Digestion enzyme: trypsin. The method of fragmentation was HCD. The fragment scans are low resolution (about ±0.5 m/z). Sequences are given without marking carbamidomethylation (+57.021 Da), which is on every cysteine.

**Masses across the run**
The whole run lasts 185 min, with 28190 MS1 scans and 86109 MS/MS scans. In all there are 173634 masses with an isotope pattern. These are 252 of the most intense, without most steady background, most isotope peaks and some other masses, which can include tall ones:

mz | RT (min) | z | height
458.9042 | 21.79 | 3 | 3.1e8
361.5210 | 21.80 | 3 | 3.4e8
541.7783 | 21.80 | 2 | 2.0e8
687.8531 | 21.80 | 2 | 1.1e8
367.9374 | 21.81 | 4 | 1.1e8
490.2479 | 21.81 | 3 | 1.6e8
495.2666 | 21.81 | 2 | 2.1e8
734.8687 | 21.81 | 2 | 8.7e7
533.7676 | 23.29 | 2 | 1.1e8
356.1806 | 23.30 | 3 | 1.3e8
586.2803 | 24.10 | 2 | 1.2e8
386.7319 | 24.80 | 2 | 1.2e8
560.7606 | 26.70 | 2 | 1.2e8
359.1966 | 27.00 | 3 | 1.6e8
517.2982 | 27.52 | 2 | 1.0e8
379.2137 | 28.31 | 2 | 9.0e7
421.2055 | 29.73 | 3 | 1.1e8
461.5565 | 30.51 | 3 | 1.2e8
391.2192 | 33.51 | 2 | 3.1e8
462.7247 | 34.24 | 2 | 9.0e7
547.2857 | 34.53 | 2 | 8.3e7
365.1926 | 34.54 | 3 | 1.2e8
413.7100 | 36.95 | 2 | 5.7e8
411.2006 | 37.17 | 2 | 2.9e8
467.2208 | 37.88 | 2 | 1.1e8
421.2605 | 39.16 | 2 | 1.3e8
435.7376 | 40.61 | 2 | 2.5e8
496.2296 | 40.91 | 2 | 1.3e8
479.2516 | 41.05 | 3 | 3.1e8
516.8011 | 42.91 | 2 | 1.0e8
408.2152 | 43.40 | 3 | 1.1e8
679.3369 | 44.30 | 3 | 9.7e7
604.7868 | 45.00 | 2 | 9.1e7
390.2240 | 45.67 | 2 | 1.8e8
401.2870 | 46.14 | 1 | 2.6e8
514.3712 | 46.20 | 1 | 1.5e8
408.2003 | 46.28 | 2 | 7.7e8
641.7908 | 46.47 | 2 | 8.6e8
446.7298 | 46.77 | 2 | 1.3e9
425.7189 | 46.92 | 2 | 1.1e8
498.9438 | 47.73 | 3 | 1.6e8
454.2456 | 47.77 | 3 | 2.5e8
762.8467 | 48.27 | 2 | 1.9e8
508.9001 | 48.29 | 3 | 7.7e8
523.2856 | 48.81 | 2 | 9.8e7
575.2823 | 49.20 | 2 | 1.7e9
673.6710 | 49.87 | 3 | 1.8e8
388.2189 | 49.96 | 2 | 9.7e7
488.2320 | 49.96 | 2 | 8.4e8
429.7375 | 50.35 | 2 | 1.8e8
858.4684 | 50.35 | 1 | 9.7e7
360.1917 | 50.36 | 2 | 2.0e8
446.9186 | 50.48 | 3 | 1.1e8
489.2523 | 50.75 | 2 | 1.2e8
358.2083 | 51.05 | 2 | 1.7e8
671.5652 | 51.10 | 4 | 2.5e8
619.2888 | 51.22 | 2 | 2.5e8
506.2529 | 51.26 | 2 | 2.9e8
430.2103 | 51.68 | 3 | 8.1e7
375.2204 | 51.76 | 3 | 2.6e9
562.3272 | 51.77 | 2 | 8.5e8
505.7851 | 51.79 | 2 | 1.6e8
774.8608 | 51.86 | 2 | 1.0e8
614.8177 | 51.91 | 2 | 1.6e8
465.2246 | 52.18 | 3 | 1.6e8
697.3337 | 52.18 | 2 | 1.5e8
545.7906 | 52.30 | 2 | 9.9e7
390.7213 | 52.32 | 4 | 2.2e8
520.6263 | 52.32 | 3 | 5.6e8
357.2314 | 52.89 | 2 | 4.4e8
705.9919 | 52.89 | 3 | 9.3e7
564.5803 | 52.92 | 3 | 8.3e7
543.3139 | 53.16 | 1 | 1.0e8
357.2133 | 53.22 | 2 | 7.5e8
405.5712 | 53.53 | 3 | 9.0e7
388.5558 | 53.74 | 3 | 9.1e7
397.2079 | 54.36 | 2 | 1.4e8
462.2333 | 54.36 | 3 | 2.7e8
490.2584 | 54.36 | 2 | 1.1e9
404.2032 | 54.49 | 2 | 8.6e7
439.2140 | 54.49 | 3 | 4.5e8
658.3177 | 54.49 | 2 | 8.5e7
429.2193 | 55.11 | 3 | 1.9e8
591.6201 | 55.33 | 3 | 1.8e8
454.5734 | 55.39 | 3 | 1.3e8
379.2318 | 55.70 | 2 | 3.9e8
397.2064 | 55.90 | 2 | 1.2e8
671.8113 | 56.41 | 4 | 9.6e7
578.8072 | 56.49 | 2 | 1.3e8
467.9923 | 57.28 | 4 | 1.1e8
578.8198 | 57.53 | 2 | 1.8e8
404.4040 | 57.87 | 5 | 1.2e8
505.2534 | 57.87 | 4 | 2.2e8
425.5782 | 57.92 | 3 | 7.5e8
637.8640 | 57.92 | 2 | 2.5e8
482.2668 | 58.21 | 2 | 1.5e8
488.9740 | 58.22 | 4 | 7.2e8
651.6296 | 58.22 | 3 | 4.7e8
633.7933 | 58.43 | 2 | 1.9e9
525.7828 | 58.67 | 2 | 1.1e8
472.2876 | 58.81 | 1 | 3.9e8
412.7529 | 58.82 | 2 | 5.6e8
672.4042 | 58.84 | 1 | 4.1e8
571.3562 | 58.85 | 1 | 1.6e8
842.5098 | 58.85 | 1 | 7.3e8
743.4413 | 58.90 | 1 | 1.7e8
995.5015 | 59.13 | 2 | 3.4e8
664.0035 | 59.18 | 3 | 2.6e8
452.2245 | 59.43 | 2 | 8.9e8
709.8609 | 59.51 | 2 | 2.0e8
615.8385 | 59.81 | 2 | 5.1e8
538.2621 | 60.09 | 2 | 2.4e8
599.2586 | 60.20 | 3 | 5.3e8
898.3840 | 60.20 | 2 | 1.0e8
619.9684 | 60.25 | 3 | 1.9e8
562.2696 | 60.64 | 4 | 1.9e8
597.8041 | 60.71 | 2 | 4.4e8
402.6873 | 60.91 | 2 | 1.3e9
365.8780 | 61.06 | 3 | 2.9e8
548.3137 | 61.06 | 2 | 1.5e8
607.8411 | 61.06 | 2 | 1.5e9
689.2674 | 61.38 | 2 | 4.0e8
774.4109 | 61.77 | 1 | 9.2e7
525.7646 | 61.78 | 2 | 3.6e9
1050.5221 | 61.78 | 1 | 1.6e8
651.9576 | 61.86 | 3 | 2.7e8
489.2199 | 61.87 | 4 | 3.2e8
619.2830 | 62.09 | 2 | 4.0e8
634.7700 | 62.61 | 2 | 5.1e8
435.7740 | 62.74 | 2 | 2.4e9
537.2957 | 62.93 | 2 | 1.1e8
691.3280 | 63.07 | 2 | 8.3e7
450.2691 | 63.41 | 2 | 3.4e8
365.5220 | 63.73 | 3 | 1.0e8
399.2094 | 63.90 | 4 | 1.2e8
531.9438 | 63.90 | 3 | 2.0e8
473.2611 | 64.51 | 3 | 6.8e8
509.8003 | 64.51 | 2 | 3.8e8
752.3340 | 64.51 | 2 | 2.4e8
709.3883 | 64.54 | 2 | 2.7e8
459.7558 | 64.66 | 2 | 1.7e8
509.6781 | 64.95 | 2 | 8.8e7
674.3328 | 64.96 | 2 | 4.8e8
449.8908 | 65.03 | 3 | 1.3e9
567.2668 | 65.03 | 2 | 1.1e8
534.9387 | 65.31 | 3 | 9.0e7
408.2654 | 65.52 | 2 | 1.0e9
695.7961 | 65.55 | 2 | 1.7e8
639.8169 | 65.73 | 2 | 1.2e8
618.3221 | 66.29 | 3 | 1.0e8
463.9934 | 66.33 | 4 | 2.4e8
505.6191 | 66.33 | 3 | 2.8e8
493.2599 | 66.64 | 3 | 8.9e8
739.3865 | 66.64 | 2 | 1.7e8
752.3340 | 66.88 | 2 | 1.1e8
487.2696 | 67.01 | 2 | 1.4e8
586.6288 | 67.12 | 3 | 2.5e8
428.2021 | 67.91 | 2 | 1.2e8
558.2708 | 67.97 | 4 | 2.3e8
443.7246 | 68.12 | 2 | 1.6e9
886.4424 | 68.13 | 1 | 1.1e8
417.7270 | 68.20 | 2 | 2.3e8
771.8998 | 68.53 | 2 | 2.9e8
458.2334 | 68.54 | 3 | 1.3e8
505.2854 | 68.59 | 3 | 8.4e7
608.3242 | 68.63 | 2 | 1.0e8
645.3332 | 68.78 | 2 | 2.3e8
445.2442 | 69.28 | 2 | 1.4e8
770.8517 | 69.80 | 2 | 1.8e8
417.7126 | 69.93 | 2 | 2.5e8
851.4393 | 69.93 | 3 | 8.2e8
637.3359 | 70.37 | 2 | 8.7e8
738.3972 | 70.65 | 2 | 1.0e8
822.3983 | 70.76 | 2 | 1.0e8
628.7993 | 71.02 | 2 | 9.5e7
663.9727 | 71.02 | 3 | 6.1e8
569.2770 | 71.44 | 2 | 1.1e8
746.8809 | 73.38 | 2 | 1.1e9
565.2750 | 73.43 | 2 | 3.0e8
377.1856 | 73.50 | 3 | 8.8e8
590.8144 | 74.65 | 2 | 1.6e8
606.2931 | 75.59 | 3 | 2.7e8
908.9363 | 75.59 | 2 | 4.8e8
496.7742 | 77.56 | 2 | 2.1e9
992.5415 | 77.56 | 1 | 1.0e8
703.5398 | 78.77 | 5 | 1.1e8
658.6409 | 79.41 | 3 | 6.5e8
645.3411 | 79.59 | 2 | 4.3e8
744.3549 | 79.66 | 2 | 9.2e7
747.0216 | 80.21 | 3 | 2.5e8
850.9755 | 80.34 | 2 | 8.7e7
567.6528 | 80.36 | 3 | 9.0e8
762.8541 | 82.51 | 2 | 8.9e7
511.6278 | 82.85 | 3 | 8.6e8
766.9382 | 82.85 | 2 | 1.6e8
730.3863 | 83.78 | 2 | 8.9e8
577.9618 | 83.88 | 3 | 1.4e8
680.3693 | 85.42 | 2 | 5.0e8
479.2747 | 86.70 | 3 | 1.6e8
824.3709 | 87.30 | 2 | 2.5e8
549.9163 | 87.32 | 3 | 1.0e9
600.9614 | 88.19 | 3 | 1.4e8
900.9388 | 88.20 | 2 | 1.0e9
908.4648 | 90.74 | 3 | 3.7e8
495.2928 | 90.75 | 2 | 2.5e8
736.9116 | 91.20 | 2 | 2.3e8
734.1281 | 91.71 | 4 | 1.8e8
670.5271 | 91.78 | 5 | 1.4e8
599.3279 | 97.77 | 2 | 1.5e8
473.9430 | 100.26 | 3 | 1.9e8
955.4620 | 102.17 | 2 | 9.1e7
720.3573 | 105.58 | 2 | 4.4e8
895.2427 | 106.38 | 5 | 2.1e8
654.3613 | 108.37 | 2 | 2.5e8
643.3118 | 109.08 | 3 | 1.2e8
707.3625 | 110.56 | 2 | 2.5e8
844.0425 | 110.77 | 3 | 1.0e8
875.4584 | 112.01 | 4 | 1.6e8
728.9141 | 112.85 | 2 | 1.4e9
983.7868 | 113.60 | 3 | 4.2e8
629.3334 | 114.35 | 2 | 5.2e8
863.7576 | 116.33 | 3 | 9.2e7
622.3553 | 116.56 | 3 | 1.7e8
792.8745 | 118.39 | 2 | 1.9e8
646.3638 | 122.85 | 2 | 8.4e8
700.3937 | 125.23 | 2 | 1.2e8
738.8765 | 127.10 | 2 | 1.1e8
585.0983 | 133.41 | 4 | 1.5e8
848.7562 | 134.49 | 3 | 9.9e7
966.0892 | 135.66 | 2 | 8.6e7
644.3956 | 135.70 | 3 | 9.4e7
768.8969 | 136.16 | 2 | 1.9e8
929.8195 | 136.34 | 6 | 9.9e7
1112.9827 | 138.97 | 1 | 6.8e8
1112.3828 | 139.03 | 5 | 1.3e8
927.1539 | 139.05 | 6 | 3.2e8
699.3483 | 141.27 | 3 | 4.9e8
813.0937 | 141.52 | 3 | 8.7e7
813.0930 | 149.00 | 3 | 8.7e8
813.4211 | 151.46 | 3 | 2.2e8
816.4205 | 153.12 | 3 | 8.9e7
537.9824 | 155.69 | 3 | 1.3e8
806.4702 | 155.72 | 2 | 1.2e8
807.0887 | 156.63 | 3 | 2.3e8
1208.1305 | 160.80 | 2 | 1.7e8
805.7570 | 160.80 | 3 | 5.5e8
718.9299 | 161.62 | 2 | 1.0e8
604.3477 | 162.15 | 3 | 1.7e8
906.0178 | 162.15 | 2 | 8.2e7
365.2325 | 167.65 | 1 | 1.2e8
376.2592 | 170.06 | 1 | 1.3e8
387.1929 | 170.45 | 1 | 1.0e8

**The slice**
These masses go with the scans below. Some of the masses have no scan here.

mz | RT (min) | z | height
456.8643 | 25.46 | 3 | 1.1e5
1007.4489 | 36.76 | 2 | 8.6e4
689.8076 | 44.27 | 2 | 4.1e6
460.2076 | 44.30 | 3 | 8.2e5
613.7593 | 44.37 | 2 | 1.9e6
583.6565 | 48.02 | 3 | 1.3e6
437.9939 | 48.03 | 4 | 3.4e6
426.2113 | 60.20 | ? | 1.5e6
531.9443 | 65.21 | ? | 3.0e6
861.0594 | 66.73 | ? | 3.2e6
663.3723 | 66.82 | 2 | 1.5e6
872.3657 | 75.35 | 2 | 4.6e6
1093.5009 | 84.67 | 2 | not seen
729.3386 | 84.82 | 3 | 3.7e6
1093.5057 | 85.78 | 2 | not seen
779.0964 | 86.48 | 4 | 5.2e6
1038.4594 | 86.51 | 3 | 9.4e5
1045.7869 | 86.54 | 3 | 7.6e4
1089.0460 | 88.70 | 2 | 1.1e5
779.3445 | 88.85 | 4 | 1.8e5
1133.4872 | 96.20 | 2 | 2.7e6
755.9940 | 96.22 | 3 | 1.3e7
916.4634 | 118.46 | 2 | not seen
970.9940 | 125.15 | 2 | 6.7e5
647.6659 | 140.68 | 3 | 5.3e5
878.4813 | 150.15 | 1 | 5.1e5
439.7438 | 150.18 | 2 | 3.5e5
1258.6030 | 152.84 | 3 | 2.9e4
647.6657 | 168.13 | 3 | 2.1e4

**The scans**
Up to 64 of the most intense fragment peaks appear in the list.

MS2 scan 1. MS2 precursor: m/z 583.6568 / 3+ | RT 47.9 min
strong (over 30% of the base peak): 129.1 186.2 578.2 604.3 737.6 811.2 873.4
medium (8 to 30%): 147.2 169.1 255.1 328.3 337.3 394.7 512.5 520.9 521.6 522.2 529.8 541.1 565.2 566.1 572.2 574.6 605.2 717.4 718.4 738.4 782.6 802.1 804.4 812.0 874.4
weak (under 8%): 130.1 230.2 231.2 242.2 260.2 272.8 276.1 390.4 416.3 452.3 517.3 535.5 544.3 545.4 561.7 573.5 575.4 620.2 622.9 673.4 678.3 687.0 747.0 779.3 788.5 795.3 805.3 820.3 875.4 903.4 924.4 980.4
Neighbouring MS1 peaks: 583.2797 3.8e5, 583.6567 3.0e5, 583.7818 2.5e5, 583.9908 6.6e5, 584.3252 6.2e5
Peptide call: KGQFIEELITKWQ[+0.9840]K, near certain
Ion assignments: y1 +K = 147.2; y2 +Q[+0.9840] = 276.1; y6 = 804.4; y11^2 = 718.4; y12^2 +Q = 782.6; y12^3 = 522.2; y13^2 +G = 811.2; y13^3 = 541.1; b2 +KG = 186.2; b5 +QFI = 574.6; b9^2 = 529.8; b12^2 +TKW = 737.6; y1-18 = 129.1; y5-18 = 673.4; b2-17 = 169.1; b9-18^2 = 520.9; b13^2 or y13-18^2 = 802.1; y6 13C = 805.3

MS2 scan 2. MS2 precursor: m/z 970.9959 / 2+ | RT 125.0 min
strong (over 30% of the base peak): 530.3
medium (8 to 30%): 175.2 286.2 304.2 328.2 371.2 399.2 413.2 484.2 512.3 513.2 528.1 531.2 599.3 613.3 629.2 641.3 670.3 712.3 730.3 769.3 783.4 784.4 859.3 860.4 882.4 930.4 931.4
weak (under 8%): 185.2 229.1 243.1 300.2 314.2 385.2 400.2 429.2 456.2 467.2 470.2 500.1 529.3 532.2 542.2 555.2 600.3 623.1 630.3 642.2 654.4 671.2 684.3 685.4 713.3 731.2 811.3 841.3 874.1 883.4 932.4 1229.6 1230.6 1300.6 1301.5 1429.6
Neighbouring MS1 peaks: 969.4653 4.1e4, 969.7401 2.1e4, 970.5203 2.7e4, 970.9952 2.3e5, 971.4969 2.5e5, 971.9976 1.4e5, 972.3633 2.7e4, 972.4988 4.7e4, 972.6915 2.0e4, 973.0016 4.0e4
Peptide call: LDVALEAAVEAETVPEER, near certain
Ion assignments: y1 +R = 175.2; y2 +E = 304.2; y4 +PE = 530.3; y5 +V = 629.2; y6 +T = 730.3; y7 +E = 859.3; y8 +A = 930.4; y11 +AVE = 1229.6; y12 +A = 1300.6; y13 +E = 1429.6; b2 +LD = 229.1; b3 +V = 328.2; b4 +A = 399.2; b5 +L = 512.3; b6 +E = 641.3; b7 +A = 712.3; b8 +A = 783.4; b9 +V = 882.4; y2-18 = 286.2; y7-18 = 841.3; a3 = 300.2; a4 = 371.2; a5 = 484.2; a6 = 613.3; a7 = 684.3; b4 13C = 400.2; y4 13C = 531.2; y5 13C = 630.3; b6 13C = 642.2; y6 13C = 731.2; b8 13C = 784.4; y7 13C = 860.4; b9 13C = 883.4; y8 13C = 931.4; y12 13C = 1301.5

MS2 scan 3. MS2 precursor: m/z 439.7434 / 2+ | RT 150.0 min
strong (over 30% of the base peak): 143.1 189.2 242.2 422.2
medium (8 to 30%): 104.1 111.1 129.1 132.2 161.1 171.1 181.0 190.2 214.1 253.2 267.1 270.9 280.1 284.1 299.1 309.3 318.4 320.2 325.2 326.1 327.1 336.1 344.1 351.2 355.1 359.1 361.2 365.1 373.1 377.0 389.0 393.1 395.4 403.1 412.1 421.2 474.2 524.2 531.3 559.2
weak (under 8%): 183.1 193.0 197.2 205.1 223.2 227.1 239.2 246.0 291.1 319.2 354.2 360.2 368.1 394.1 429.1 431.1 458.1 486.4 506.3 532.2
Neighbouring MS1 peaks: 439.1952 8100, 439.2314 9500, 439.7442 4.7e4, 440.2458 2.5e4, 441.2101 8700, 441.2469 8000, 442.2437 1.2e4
Peptide call: AGLLFGMGL, near certain
Ion assignments: y1 +L = 132.2; y2 +G = 189.2; y3 +M = 320.2; y4 +G = 377.0; y5 +F = 524.2; b2 +AG = 129.1; b3 +L = 242.2; b4 +L = 355.1; y5-18 = 506.3; b2-18 = 111.1; a3 = 214.1; imm(M) = 104.1

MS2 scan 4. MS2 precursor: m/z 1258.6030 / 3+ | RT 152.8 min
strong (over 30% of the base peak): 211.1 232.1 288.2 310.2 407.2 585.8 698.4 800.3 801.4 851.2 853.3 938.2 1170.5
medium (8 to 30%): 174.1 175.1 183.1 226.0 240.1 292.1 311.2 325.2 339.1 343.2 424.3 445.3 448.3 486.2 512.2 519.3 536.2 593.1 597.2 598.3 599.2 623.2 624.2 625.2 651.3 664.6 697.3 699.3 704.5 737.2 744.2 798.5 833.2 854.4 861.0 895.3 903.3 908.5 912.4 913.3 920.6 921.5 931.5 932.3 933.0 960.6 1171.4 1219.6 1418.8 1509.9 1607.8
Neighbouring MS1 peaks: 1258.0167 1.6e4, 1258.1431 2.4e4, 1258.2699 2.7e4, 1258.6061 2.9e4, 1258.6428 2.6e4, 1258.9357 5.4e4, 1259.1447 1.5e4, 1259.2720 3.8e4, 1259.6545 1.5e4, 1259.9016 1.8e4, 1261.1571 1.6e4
Peptide call: YDQWEESPPLSANAFNPLNASASLPAAMPITAADGR via the M+1 peak, very likely
Ion assignments: y2 +GR = 232.1; y3^2 +D = 174.1; y8 = 800.3; y9 +M = 931.5; y12 +PAA = 1170.5; y12^2 = 585.8; b3 +YDQ = 407.2; b4 +W = 593.1; b6 +EE = 851.2; b7 +S = 938.2; b10^2 +PPL = 623.2; b6-18 = 833.2; y8 13C = 801.4; y9 13C = 932.3; y12 13C = 1171.4

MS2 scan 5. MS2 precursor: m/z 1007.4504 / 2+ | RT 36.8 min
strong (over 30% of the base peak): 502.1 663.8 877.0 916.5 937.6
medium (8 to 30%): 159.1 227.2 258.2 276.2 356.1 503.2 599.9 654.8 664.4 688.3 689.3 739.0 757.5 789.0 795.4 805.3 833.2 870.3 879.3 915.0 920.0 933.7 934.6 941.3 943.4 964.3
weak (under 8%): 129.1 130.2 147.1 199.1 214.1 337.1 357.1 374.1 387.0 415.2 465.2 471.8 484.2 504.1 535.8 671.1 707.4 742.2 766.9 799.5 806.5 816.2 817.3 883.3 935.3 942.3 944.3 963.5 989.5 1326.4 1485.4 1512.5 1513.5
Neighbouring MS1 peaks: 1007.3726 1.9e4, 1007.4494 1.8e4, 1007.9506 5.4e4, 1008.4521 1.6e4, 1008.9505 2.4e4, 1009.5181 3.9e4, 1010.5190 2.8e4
Peptide call: RGHTASESDEQQWPEEK, near certain
Ion assignments: y1 +K = 147.1; y2 +E = 276.2; y4 +PE = 502.1; y5 +W = 688.3; y6 +Q = 816.2; b2 +RG = 214.1; b7 = 739.0; b9 +SD = 941.3; b11^2 +EQ = 599.9; b12 +Q = 1326.4; b12^2 = 663.8; b13 +W = 1512.5; b14^2 +P = 805.3; y2-18 = 258.2; y3-18 = 387.0; y4-18 = 484.2; y5-17 = 671.1; imm(W) = 159.1; y4 13C = 503.2; y5 13C = 689.3; b9 13C = 942.3; b13 13C = 1513.5

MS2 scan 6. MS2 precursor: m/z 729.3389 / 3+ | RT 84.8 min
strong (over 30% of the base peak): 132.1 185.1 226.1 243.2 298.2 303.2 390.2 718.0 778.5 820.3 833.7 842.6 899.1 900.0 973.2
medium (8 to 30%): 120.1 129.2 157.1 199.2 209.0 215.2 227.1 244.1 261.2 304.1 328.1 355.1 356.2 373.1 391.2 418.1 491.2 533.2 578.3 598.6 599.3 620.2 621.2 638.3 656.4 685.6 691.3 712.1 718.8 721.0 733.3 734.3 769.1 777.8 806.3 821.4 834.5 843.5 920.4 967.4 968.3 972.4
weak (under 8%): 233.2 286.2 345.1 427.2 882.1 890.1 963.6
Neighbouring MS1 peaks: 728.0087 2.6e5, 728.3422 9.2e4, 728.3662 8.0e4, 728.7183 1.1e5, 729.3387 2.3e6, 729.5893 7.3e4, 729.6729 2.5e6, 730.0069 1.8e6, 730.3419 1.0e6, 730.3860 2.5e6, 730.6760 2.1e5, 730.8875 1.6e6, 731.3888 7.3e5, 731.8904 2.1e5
Peptide call: NQFLENEDTKFSLSDDQR, near certain
Ion assignments: y2 +QR = 303.2; y3 +D = 418.1; y4 +D = 533.2; y5 +S = 620.2; y6 +L = 733.3; y7 +S = 820.3; y8 +F = 967.4; y10^2 +TK = 599.3; y11^2 +D = 656.4; y12^2 +E = 721.0; y13^2 +N = 777.8; y14^2 +E = 842.6; y15^2 +L = 899.1; b2 +NQ = 243.2; b3 +F = 390.2; y1-18 = 157.1; y2-17 = 286.2; y16-18^2 = 963.6; b3-17 = 373.1; y16^2 or b8-18 = 972.4; imm(F) = 120.1; b3 13C = 391.2; y5 13C = 621.2; y6 13C = 734.3; y7 13C = 821.4; y8 13C = 968.3

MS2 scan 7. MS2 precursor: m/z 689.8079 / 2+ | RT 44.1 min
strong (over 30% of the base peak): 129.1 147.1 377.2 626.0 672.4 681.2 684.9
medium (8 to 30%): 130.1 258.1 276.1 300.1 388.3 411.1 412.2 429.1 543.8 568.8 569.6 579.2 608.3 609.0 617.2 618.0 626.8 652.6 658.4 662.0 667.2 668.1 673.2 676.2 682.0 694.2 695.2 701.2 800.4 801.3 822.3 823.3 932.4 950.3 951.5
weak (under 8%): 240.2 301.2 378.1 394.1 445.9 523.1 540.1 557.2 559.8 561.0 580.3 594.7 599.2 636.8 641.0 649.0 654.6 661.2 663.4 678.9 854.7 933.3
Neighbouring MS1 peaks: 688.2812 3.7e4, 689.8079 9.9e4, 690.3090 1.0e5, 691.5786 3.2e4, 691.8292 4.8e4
Peptide call: GANGEQKDSDTEK, near certain
Ion assignments: y1 +K = 147.1; y2 +E = 276.1; y3 +T = 377.2; y5 +SD = 579.2; y6 +D = 694.2; y7 +K = 822.3; y8 +Q = 950.3; y10^2 +GE = 568.8; y11^2 +N = 626.0; y12^2 +A = 661.2; b4 = 300.1; b5 +E = 429.1; b6 +Q = 557.2; b8 +KD = 800.4; y2-18 = 258.1; y6-18 = 676.2; y8-18 = 932.4; y10-18^2 = 559.8; b5-18 = 411.1; b6-17 = 540.1; b2 or y1-18 = 129.1; b5-17 or y7^2 = 412.2; precursor-18^2 = 681.2; y3 13C = 378.1; y5 13C = 580.3; y6 13C = 695.2; b8 13C = 801.3; y8 13C = 951.5

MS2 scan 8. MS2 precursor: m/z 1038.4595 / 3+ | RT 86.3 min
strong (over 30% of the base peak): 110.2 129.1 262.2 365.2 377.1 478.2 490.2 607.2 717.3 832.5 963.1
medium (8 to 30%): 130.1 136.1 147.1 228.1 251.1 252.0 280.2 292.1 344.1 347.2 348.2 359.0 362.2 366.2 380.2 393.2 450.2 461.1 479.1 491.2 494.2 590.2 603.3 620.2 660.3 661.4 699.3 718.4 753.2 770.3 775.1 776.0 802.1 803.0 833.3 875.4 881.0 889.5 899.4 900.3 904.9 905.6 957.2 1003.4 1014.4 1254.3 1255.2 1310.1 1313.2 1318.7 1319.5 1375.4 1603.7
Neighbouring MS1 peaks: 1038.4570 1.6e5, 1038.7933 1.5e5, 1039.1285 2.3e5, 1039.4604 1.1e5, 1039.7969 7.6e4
Peptide call: INHLEYEDQYKDDNFGEGNDGGILDDK, near certain
Ion assignments: y1 +K = 147.1; y2 +D = 262.2; y3 +D = 377.1; y4 +L = 490.2; y5 +I = 603.3; y6 +G = 660.3; y7 +G = 717.3; y10 +GND = 1003.4; y17^2 = 904.9; y22^2 = 1254.3; y23^2 +E = 1318.7; y24^2 +L = 1375.4; b2 +IN = 228.1; b3 +H = 365.2; b4 +L = 478.2; b5 +E = 607.2; b6 +Y = 770.3; b7 +E = 899.4; b8 +D = 1014.4; b14^2 = 889.5; b15^2 +F = 963.1; b23^3 = 875.4; y1-18 = 129.1; b3-18 = 347.2; b3-17 = 348.2; b5-17 = 590.2; y3-18 or y7^2 = 359.0; b7^2 or a4 = 450.2; b12^2 or y15-17^2 = 775.1; y8 or b13^2 = 832.5; imm(H) = 110.2; imm(Y) = 136.1; b3 13C = 366.2; b4 13C = 479.1; y4 13C = 491.2; y7 13C = 718.4

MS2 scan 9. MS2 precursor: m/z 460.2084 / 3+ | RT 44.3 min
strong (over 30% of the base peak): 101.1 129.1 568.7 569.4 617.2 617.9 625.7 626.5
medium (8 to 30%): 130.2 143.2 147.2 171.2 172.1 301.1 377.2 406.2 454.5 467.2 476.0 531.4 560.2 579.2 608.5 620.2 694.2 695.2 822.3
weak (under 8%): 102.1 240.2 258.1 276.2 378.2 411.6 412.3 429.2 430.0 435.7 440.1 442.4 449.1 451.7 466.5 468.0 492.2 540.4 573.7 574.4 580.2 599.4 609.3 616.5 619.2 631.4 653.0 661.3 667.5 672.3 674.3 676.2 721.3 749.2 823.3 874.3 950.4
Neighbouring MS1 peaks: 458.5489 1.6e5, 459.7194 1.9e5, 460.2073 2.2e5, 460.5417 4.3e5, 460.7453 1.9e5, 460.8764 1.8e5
The same neutral mass as scan 7, at another charge and at about the same time. The peaks in common include scan 7's y3, y5, y6, y7, y8, y10^2, y11^2 and y12^2.
Peptide call: GANGEQKDSDTEK, near certain
Ion assignments: y1 +K = 147.2; y2 +E = 276.2; y3 +T = 377.2; y4 +D = 492.2; y5 +S = 579.2; y6 +D = 694.2; y7 +K = 822.3; y7^2 = 411.6; y8 +Q = 950.4; y8^2 = 476.0; y9^2 +E = 540.4; y10^2 +G = 568.7; y11^2 +N = 625.7; y12^2 +A = 661.3; b5 = 429.2; b12^2 = 617.2; y2-18 = 258.1; y9-18^2 = 531.4; a2 = 101.1; b2 or y1-18 = 129.1; y8-17^2 or y8-18^2 = 467.2; y10-17^2 or y10-18^2 = 560.2; precursor-18^3 = 454.5; y3 13C = 378.2; y5 13C = 580.2; y6 13C = 695.2; y7 13C = 823.3

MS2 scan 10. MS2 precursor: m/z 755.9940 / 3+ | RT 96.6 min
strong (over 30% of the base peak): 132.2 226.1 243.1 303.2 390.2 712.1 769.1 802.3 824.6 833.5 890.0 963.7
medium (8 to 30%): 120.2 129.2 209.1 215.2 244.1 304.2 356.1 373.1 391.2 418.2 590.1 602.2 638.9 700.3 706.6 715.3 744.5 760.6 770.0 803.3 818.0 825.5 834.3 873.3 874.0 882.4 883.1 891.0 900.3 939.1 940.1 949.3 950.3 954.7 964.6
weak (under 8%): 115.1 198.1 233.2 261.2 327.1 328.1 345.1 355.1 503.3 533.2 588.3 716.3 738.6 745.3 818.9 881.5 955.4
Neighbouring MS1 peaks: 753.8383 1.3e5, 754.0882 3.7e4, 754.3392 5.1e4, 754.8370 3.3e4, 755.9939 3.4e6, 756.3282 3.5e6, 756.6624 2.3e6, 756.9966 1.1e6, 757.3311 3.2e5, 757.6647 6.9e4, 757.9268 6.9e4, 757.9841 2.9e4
Relative to scan 6, the neutral mass is about 79.97 Da heavier. Shared peaks include that scan's b2, b3, y2, y3 and y4. Shifted by that mass, divided by the ion's charge: scan 6's y5 to 700.3, y7 to 900.3, y10^2 to 638.9, y12^2 to 760.6, y13^2 to 818.0.
Peptide call: NQFLENEDTKFSLS[+79.9663]DDQR, very likely
Ion assignments: y2 +QR = 303.2; y3 +D = 418.2; y4 +D = 533.2; y5 +S[+79.9663] = 700.3; y7 +SL = 900.3; y9^2 +KF = 588.3; y10^2 +T = 638.9; y12^2 +ED = 760.6; y13^2 +N = 818.0; y15^2 +LE = 939.1; b2 +NQ = 243.1; b3 +F = 390.2; b4 +L = 503.3; y5-98 = 602.2; y6-98 = 715.3; y7-98 = 802.3; y8-98 = 949.3; y10-98^2 = 590.1; y13-98^2 = 769.1; y14-98^2 = 833.5; y15-98^2 = 890.0; y16-98^2 = 963.7; b2-17 = 226.1; b3-17 = 373.1; a2 = 215.2; y12-98^2 or y17-18^3 = 712.1; y14^2 or y7-18 = 882.4; imm(F) = 120.2; b3 13C = 391.2; y6-98 13C = 716.3; y7-98 13C = 803.3; y8-98 13C = 950.3

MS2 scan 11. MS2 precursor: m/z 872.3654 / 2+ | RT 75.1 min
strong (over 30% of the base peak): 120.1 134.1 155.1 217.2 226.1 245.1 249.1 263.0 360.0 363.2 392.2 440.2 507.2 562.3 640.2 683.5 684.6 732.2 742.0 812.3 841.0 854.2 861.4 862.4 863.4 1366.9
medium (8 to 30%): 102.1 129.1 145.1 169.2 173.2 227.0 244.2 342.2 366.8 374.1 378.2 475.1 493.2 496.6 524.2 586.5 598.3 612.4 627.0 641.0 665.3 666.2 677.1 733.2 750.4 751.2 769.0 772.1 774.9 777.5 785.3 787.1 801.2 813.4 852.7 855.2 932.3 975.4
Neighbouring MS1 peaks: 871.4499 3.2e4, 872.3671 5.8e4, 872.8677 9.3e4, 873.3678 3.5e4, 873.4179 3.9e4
Peptide call: ATAPVKDEYEFDEDD, near certain
Ion assignments: y1 +D = 134.1; y2 +D = 249.1; y3 +E = 378.2; y4 +D = 493.2; y5 +F = 640.2; y7 +YE = 932.3; b2 +AT = 173.2; b3 +A = 244.2; b5 +PV = 440.2; b7 +KD = 683.5; b7^2 = 342.2; b8 +E = 812.3; b9 +Y = 975.4; y4-18 = 475.1; y13-18^2 = 777.5; b2-18 = 155.1; b3-18 = 226.1; b7-18 = 665.3; a2 = 145.1; imm(F) = 120.1; b8 13C = 813.4

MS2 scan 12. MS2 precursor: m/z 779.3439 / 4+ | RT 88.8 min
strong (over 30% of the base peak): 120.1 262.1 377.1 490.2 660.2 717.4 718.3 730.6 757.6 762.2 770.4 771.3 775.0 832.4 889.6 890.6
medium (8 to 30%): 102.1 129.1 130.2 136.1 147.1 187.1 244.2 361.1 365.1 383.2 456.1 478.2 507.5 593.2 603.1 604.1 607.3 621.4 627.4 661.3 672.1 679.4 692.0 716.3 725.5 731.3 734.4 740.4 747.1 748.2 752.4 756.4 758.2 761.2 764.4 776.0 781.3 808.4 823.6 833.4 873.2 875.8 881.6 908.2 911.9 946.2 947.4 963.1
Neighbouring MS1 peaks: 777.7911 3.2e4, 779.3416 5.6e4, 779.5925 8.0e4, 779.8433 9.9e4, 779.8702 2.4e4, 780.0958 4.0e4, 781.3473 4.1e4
Peptide call: INHLEYEDQYKDDNFGEGN[+0.9840]DGGILDDK, toss-up or INHLEYEDQYKDDN[+0.9840]FGEGNDGGILDDK, long shot or INHLEYEDQYKDDNFGEGNDGGILDDK via the M+1 peak, long shot or INHLEYEDQ[+0.9840]YKDDNFGEGNDGGILDDK, long shot
Ion assignments for the first candidate: y1 +K = 147.1; y2 +D = 262.1; y3 +D = 377.1; y4 +L = 490.2; y6 +GI = 660.2; y7 +G = 717.4; y8 +D = 832.4; y9 +N[+0.9840] = 947.4; b3 +INH = 365.1; b4 +L = 478.2; b5 +E = 607.3; b6 +Y = 770.4; b14^2 = 889.6; y1-18 = 129.1; b6-18 = 752.4; b15^2 or y25^3 = 963.1; imm(F) = 120.1; imm(Y) = 136.1; y8 13C = 833.4

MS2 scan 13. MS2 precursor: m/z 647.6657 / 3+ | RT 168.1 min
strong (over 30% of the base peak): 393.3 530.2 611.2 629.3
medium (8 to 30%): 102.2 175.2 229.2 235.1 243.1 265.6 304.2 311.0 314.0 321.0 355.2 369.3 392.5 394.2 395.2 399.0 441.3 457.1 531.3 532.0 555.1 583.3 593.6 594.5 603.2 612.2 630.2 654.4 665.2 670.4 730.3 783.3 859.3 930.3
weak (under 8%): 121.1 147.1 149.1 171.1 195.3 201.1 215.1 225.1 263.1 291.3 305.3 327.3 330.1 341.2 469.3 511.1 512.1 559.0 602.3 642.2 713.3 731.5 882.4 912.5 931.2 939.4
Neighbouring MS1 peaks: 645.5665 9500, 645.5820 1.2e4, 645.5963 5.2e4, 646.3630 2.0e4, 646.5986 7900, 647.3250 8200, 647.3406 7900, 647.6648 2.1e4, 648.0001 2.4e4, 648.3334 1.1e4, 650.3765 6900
The same neutral mass as scan 2, at another charge, but 43 min later. The peaks in common include scan 2's b9, y1, y2, y4, y5, y6, y7 and y8.
Peptide call: LDVALEAAVEAETVPEER, near certain
Ion assignments: y1 +R = 175.2; y2 +E = 304.2; y4 +PE = 530.2; y4^2 = 265.6; y5 +V = 629.3; y6 +T = 730.3; y7 +E = 859.3; y8 +A = 930.3; b8 = 783.3; b9 +V = 882.4; y5-18 = 611.2; y6-17 = 713.3; a2 = 201.1; y4 13C = 531.3; y5 13C = 630.2; y6 13C = 731.5; y8 13C = 931.2

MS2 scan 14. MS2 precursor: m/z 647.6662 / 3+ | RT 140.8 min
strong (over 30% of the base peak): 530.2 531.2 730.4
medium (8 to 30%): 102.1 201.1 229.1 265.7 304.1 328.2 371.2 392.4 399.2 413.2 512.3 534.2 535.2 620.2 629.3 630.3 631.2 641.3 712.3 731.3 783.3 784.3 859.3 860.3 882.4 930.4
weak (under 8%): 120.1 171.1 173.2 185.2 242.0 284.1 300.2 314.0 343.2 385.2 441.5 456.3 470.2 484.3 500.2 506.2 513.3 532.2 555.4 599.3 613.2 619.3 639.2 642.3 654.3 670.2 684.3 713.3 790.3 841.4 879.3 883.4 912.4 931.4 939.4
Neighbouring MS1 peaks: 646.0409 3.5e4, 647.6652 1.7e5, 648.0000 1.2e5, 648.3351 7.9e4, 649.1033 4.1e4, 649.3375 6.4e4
Same neutral mass as scan 2, in a different charge state, but 16 min later. Shared peaks include that scan's b8, b9, y2, y4, y5, y6, y7 and y8.
Peptide call: LDVALEAAVEAETVPEER, near certain
Ion assignments: y2 +ER = 304.1; y4 +PE = 530.2; y4^2 = 265.7; y5 +V = 629.3; y6 +T = 730.4; y7 +E = 859.3; y8 +A = 930.4; b2 +LD = 229.1; b3 +V = 328.2; b4 +A = 399.2; b5 +L = 512.3; b6 +E = 641.3; b7 +A = 712.3; b8 +A = 783.3; b8^2 = 392.4; b9 +V = 882.4; y7-18 = 841.4; y8-18 = 912.4; a2 = 201.1; a3 = 300.2; a4 = 371.2; a5 = 484.3; a7 = 684.3; y4 13C = 531.2; y5 13C = 630.3; y6 13C = 731.3; b8 13C = 784.3; y7 13C = 860.3; b9 13C = 883.4; y8 13C = 931.4

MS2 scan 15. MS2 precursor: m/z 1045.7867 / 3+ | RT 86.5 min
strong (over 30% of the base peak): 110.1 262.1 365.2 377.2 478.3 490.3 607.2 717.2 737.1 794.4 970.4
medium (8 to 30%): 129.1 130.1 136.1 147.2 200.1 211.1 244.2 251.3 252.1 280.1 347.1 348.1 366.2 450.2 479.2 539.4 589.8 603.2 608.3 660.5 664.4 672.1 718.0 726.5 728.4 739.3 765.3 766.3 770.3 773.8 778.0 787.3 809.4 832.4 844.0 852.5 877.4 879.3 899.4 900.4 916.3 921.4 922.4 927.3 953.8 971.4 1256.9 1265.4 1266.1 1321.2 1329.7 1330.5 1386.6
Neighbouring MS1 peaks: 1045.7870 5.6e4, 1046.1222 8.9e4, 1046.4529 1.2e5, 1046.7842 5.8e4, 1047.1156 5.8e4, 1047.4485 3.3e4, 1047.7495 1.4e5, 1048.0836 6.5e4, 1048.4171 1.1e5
Against scan 8, the neutral mass is about 21.98 Da heavier. Recurring here: that scan's b6, b7, y1, y2, y3, y4, y5 and y6. Shifted by that mass, divided by the ion's charge: that scan's y17^2 to 916.3, y22^2 to 1265.4, y23^2 to 1329.7, y24^2 to 1386.6.
Peptide call: INHLEYEDQYKDDNFGEGNDGGILDDK + a sodium ion in place of a proton (+21.982 Da) (site open), very likely
Ion assignments: y1 +K = 147.2; y2 +D = 262.1; y3 +D = 377.2; y4 +L = 490.3; y5 +I = 603.2; y6 +G = 660.5; y8 +DG = 832.4; y14^2 = 737.1; y15^2 +D = 794.4; y17^2 +KD = 916.3; y22^2 = 1265.4; y23^2 +E = 1329.7; y24^2 +L = 1386.6; y25^3 +H = 970.4; b3 +INH = 365.2; b4 +L = 478.3; b5 +E = 607.2; b6 +Y = 770.3; b7 +E = 899.4; y1-18 = 129.1; y2-18 = 244.2; b2-17 = 211.1; b3-18 = 347.1; a2 = 200.1; b7^2 or a4 = 450.2; y7 or b11^2 = 717.2; imm(H) = 110.1; imm(Y) = 136.1; b3 13C = 366.2; b4 13C = 479.2; b5 13C = 608.3

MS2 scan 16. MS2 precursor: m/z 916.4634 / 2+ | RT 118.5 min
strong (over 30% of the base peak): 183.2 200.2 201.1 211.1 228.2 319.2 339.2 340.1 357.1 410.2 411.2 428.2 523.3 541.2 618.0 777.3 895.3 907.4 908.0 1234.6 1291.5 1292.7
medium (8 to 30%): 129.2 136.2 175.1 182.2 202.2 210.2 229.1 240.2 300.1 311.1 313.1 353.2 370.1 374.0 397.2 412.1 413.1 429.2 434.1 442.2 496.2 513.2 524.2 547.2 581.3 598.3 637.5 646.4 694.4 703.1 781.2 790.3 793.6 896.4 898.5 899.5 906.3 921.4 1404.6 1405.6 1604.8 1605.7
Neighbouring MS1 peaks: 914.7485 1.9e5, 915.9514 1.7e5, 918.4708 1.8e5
Peptide call: QVEALGPLENSFLDGSR, near certain
Ion assignments: y1 +R = 175.1; y3 +GS = 319.2; y4 +D = 434.1; y5 +L = 547.2; y6 +F = 694.4; y7 +S = 781.2; y8 +N = 895.3; y11 +PLE = 1234.6; y11^2 = 618.0; y12 +G = 1291.5; y12^2 = 646.4; y13 +L = 1404.6; y13^2 = 703.1; y15 +EA = 1604.8; b2 +QV = 228.2; b3 +E = 357.1; b4 +A = 428.2; b5 +L = 541.2; b6 +G = 598.3; b2-18 = 210.2; b2-17 = 211.1; b3-18 = 339.2; b3-17 = 340.1; b4-18 = 410.2; b4-17 = 411.2; b5-18 = 523.3; b6-17 = 581.3; b8-18 = 790.3; a2 = 200.2; a5 = 513.2; precursor-18^2 = 907.4; b4-17 13C = 412.1; b4 13C = 429.2; y8 13C = 896.4; y12 13C = 1292.7; y13 13C = 1405.6; y15 13C = 1605.7

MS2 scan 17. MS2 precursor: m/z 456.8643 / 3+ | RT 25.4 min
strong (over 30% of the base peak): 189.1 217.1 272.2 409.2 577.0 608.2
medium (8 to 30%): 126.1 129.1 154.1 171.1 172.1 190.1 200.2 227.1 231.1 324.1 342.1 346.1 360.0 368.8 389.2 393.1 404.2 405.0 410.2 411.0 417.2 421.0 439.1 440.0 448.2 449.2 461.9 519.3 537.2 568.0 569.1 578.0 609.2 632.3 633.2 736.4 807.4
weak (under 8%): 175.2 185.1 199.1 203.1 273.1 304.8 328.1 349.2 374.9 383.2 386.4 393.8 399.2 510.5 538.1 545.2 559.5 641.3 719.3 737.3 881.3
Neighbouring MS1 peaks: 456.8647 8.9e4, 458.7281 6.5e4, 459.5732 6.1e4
Peptide call: SEDDDAQAQHPR, near certain
Ion assignments: y1 +R = 175.2; y2 +P = 272.2; y3 +H = 409.2; y4 +Q = 537.2; y5 +A = 608.2; y5^2 = 304.8; y6 +Q = 736.4; y6^2 = 368.8; y7 +A = 807.4; y7^2 = 404.2; y8^2 +D = 461.9; y10^2 +DD = 577.0; y11^2 +E = 641.3; b2 +SE = 217.1; y6-17 = 719.3; b2-18 = 199.1; a2 = 189.1; y9^2 or y4-18 = 519.3; y3 13C = 410.2; y4 13C = 538.1; y5 13C = 609.2; y6 13C = 737.3

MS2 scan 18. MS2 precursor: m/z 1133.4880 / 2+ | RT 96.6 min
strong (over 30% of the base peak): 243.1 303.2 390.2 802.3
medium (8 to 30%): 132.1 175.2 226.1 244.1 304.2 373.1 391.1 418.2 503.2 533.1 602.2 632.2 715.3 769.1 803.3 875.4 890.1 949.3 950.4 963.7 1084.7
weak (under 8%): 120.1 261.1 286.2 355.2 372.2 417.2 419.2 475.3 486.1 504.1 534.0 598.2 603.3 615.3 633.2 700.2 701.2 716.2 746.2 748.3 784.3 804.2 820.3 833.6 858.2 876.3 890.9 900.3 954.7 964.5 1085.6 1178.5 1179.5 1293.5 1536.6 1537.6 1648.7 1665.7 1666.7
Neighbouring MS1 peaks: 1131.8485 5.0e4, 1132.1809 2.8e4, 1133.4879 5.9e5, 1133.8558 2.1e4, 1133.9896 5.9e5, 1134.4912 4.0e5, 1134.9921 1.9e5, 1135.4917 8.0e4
The same neutral mass as scan 10, in a different charge state and at about the same time. The peaks in common include scan 10's b2, b3, b4, y2, y3, y4, y5 and y7.
Peptide call: NQFLENEDTKFSLS[+79.9663]DDQR, very likely
Ion assignments: y1 +R = 175.2; y2 +Q = 303.2; y3 +D = 418.2; y4 +D = 533.1; y5 +S[+79.9663] = 700.2; y7 +SL = 900.3; b2 +NQ = 243.1; b3 +F = 390.2; b4 +L = 503.2; b5 +E = 632.2; b6 +N = 746.2; b7 +E = 875.4; y2-17 = 286.2; y5-98 = 602.2; y6-98 = 715.3; y7-98 = 802.3; y8-98 = 949.3; y10-98 = 1178.5; y11-98 = 1293.5; y13-98 = 1536.6; y13-98^2 = 769.1; y14-98 = 1665.7; y15-98^2 = 890.1; y16-98^2 = 963.7; b2-17 = 226.1; b3-18 = 372.2; b3-17 = 373.1; b4-17 = 486.1; b5-17 = 615.3; a4 = 475.3; precursor-98^2 = 1084.7; imm(F) = 120.1; b3 13C = 391.1; y3 13C = 419.2; b4 13C = 504.1; y4 13C = 534.0; y5-98 13C = 603.3; b5 13C = 633.2; y5 13C = 701.2; y6-98 13C = 716.2; y7-98 13C = 803.3; b7 13C = 876.3; y8-98 13C = 950.4; y13-98 13C = 1537.6; y14-98 13C = 1666.7

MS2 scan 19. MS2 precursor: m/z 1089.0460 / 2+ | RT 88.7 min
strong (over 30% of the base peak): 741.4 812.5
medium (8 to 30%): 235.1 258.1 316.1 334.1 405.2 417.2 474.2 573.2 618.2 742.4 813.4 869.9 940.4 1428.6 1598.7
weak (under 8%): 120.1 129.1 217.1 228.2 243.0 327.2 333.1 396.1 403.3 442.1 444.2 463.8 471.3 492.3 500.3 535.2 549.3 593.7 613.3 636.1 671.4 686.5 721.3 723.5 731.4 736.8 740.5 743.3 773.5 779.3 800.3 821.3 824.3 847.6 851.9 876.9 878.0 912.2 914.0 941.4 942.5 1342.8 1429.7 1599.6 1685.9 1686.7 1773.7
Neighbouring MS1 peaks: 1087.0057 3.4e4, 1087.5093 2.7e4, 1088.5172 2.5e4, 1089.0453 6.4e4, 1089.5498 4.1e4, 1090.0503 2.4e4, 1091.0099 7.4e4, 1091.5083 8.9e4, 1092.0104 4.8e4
Peptide call: FSVASSGLSENASQAPARPLST, near certain
Ion assignments: y4 = 417.2; y5 +R = 573.2; y7 +PA = 741.4; y8 +A = 812.5; y9 +Q = 940.4; y13^2 = 671.4; y14 +S = 1428.6; y16 +GL = 1598.7; y17 +S = 1685.9; b2 +FS = 235.1; b3 +V = 334.1; b4 +A = 405.2; b5 +S = 492.3; b2-18 = 217.1; b3-18 = 316.1; b5-18 = 474.2; b7-18 = 618.2; b8-18 = 731.4; a8 = 721.3; y7 13C = 742.4; y8 13C = 813.4; y9 13C = 941.4; y14 13C = 1429.7; y16 13C = 1599.6

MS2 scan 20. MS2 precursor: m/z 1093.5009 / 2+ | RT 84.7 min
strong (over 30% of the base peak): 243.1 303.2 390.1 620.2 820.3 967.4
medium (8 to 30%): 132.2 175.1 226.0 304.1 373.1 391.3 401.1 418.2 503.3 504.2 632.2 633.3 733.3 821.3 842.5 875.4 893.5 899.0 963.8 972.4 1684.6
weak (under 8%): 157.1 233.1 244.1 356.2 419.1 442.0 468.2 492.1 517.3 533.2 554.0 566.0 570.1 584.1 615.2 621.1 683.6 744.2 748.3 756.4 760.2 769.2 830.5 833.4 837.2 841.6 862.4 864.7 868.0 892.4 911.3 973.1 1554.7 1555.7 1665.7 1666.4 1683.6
The same neutral mass as scan 6, at another charge and at about the same time. Recurring here: that scan's y3, y4, y5, y6, y7, y8, y14^2 and y15^2.
Peptide call: NQFLENEDTKFSLSDDQR, near certain
Ion assignments: y1 +R = 175.1; y2 +Q = 303.2; y3 +D = 418.2; y4 +D = 533.2; y5 +S = 620.2; y6 +L = 733.3; y7 +S = 820.3; y8 +F = 967.4; y13 = 1554.7; y14 +E = 1683.6; y14^2 = 842.5; y15^2 +L = 899.0; b2 +NQ = 243.1; b3 +F = 390.1; b4 +L = 503.3; b5 +E = 632.2; b7 +NE = 875.4; y1-18 = 157.1; y3-17 = 401.1; y14-18 = 1665.7; y14-18^2 = 833.4; b2-17 = 226.0; b3-17 = 373.1; b5-17 = 615.2; b8-18 or y16^2 = 972.4; b3 13C = 391.3; y3 13C = 419.1; y5 13C = 621.1; y7 13C = 821.3; y13 13C = 1555.7; y14 13C = 1684.6

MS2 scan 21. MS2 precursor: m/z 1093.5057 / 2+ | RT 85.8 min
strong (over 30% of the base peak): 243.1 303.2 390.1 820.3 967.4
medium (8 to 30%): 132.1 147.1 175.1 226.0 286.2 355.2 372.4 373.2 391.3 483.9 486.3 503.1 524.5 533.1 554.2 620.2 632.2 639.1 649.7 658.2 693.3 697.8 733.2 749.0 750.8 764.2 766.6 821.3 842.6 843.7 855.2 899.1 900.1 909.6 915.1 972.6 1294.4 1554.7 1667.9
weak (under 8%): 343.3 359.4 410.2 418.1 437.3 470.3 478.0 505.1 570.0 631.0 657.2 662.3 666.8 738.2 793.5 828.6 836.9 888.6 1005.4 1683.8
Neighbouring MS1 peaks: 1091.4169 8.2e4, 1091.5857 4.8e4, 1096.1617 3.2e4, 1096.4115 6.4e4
The same neutral mass as scan 6, in a different charge state. The peaks in common include that scan's y3, y4, y5, y6, y7, y8, y14^2 and y15^2.
Peptide call: NQFLENEDTKFSLSDDQR, near certain
Ion assignments: y1 +R = 175.1; y2 +Q = 303.2; y3 +D = 418.1; y4 +D = 533.1; y5 +S = 620.2; y6 +L = 733.2; y7 +S = 820.3; y8 +F = 967.4; y13 = 1554.7; y14 +E = 1683.8; y14^2 = 842.6; y15^2 +L = 899.1; y16^2 +F = 972.6; b2 +NQ = 243.1; b3 +F = 390.1; b4 +L = 503.1; b5 +E = 632.2; y2-17 = 286.2; b2-17 = 226.0; b3-17 = 373.2; b4-17 = 486.3; b3 13C = 391.3; y7 13C = 821.3

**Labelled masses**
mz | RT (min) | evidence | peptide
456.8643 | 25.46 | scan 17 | SEDDDAQAQHPR
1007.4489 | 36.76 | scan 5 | RGHTASESDEQQWPEEK
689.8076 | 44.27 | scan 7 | GANGEQKDSDTEK
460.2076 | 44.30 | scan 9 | GANGEQKDSDTEK
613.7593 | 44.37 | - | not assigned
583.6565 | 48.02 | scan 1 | KGQFIEELITKWQ[+0.9840]K
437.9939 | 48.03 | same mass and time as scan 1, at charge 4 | KGQFIEELITKWQ[+0.9840]K
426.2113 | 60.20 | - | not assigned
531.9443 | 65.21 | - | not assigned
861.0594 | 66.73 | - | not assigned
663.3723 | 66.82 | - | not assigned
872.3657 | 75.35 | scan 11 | ATAPVKDEYEFDEDD
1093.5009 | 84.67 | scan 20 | NQFLENEDTKFSLSDDQR
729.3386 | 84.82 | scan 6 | NQFLENEDTKFSLSDDQR
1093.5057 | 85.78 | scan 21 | NQFLENEDTKFSLSDDQR
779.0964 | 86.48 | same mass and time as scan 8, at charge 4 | INHLEYEDQYKDDNFGEGNDGGILDDK
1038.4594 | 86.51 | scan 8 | INHLEYEDQYKDDNFGEGNDGGILDDK
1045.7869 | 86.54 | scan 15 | INHLEYEDQYKDDNFGEGNDGGILDDK + a sodium ion in place of a proton (+21.982 Da) (site open)
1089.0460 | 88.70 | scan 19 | FSVASSGLSENASQAPARPLST
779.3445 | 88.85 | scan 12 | INHLEYEDQYKDDNFGEGN[+0.9840]DGGILDDK (modification uncertain)
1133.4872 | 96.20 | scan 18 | NQFLENEDTKFSLS[+79.9663]DDQR
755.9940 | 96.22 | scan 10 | NQFLENEDTKFSLS[+79.9663]DDQR
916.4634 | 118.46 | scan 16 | QVEALGPLENSFLDGSR
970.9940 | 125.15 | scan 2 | LDVALEAAVEAETVPEER
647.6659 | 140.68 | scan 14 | LDVALEAAVEAETVPEER
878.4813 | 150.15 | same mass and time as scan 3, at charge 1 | AGLLFGMGL
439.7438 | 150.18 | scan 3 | AGLLFGMGL
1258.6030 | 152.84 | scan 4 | YDQWEESPPLSANAFNPLNASASLPAAMPITAADGR via the M+1 peak
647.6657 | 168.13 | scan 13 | LDVALEAAVEAETVPEER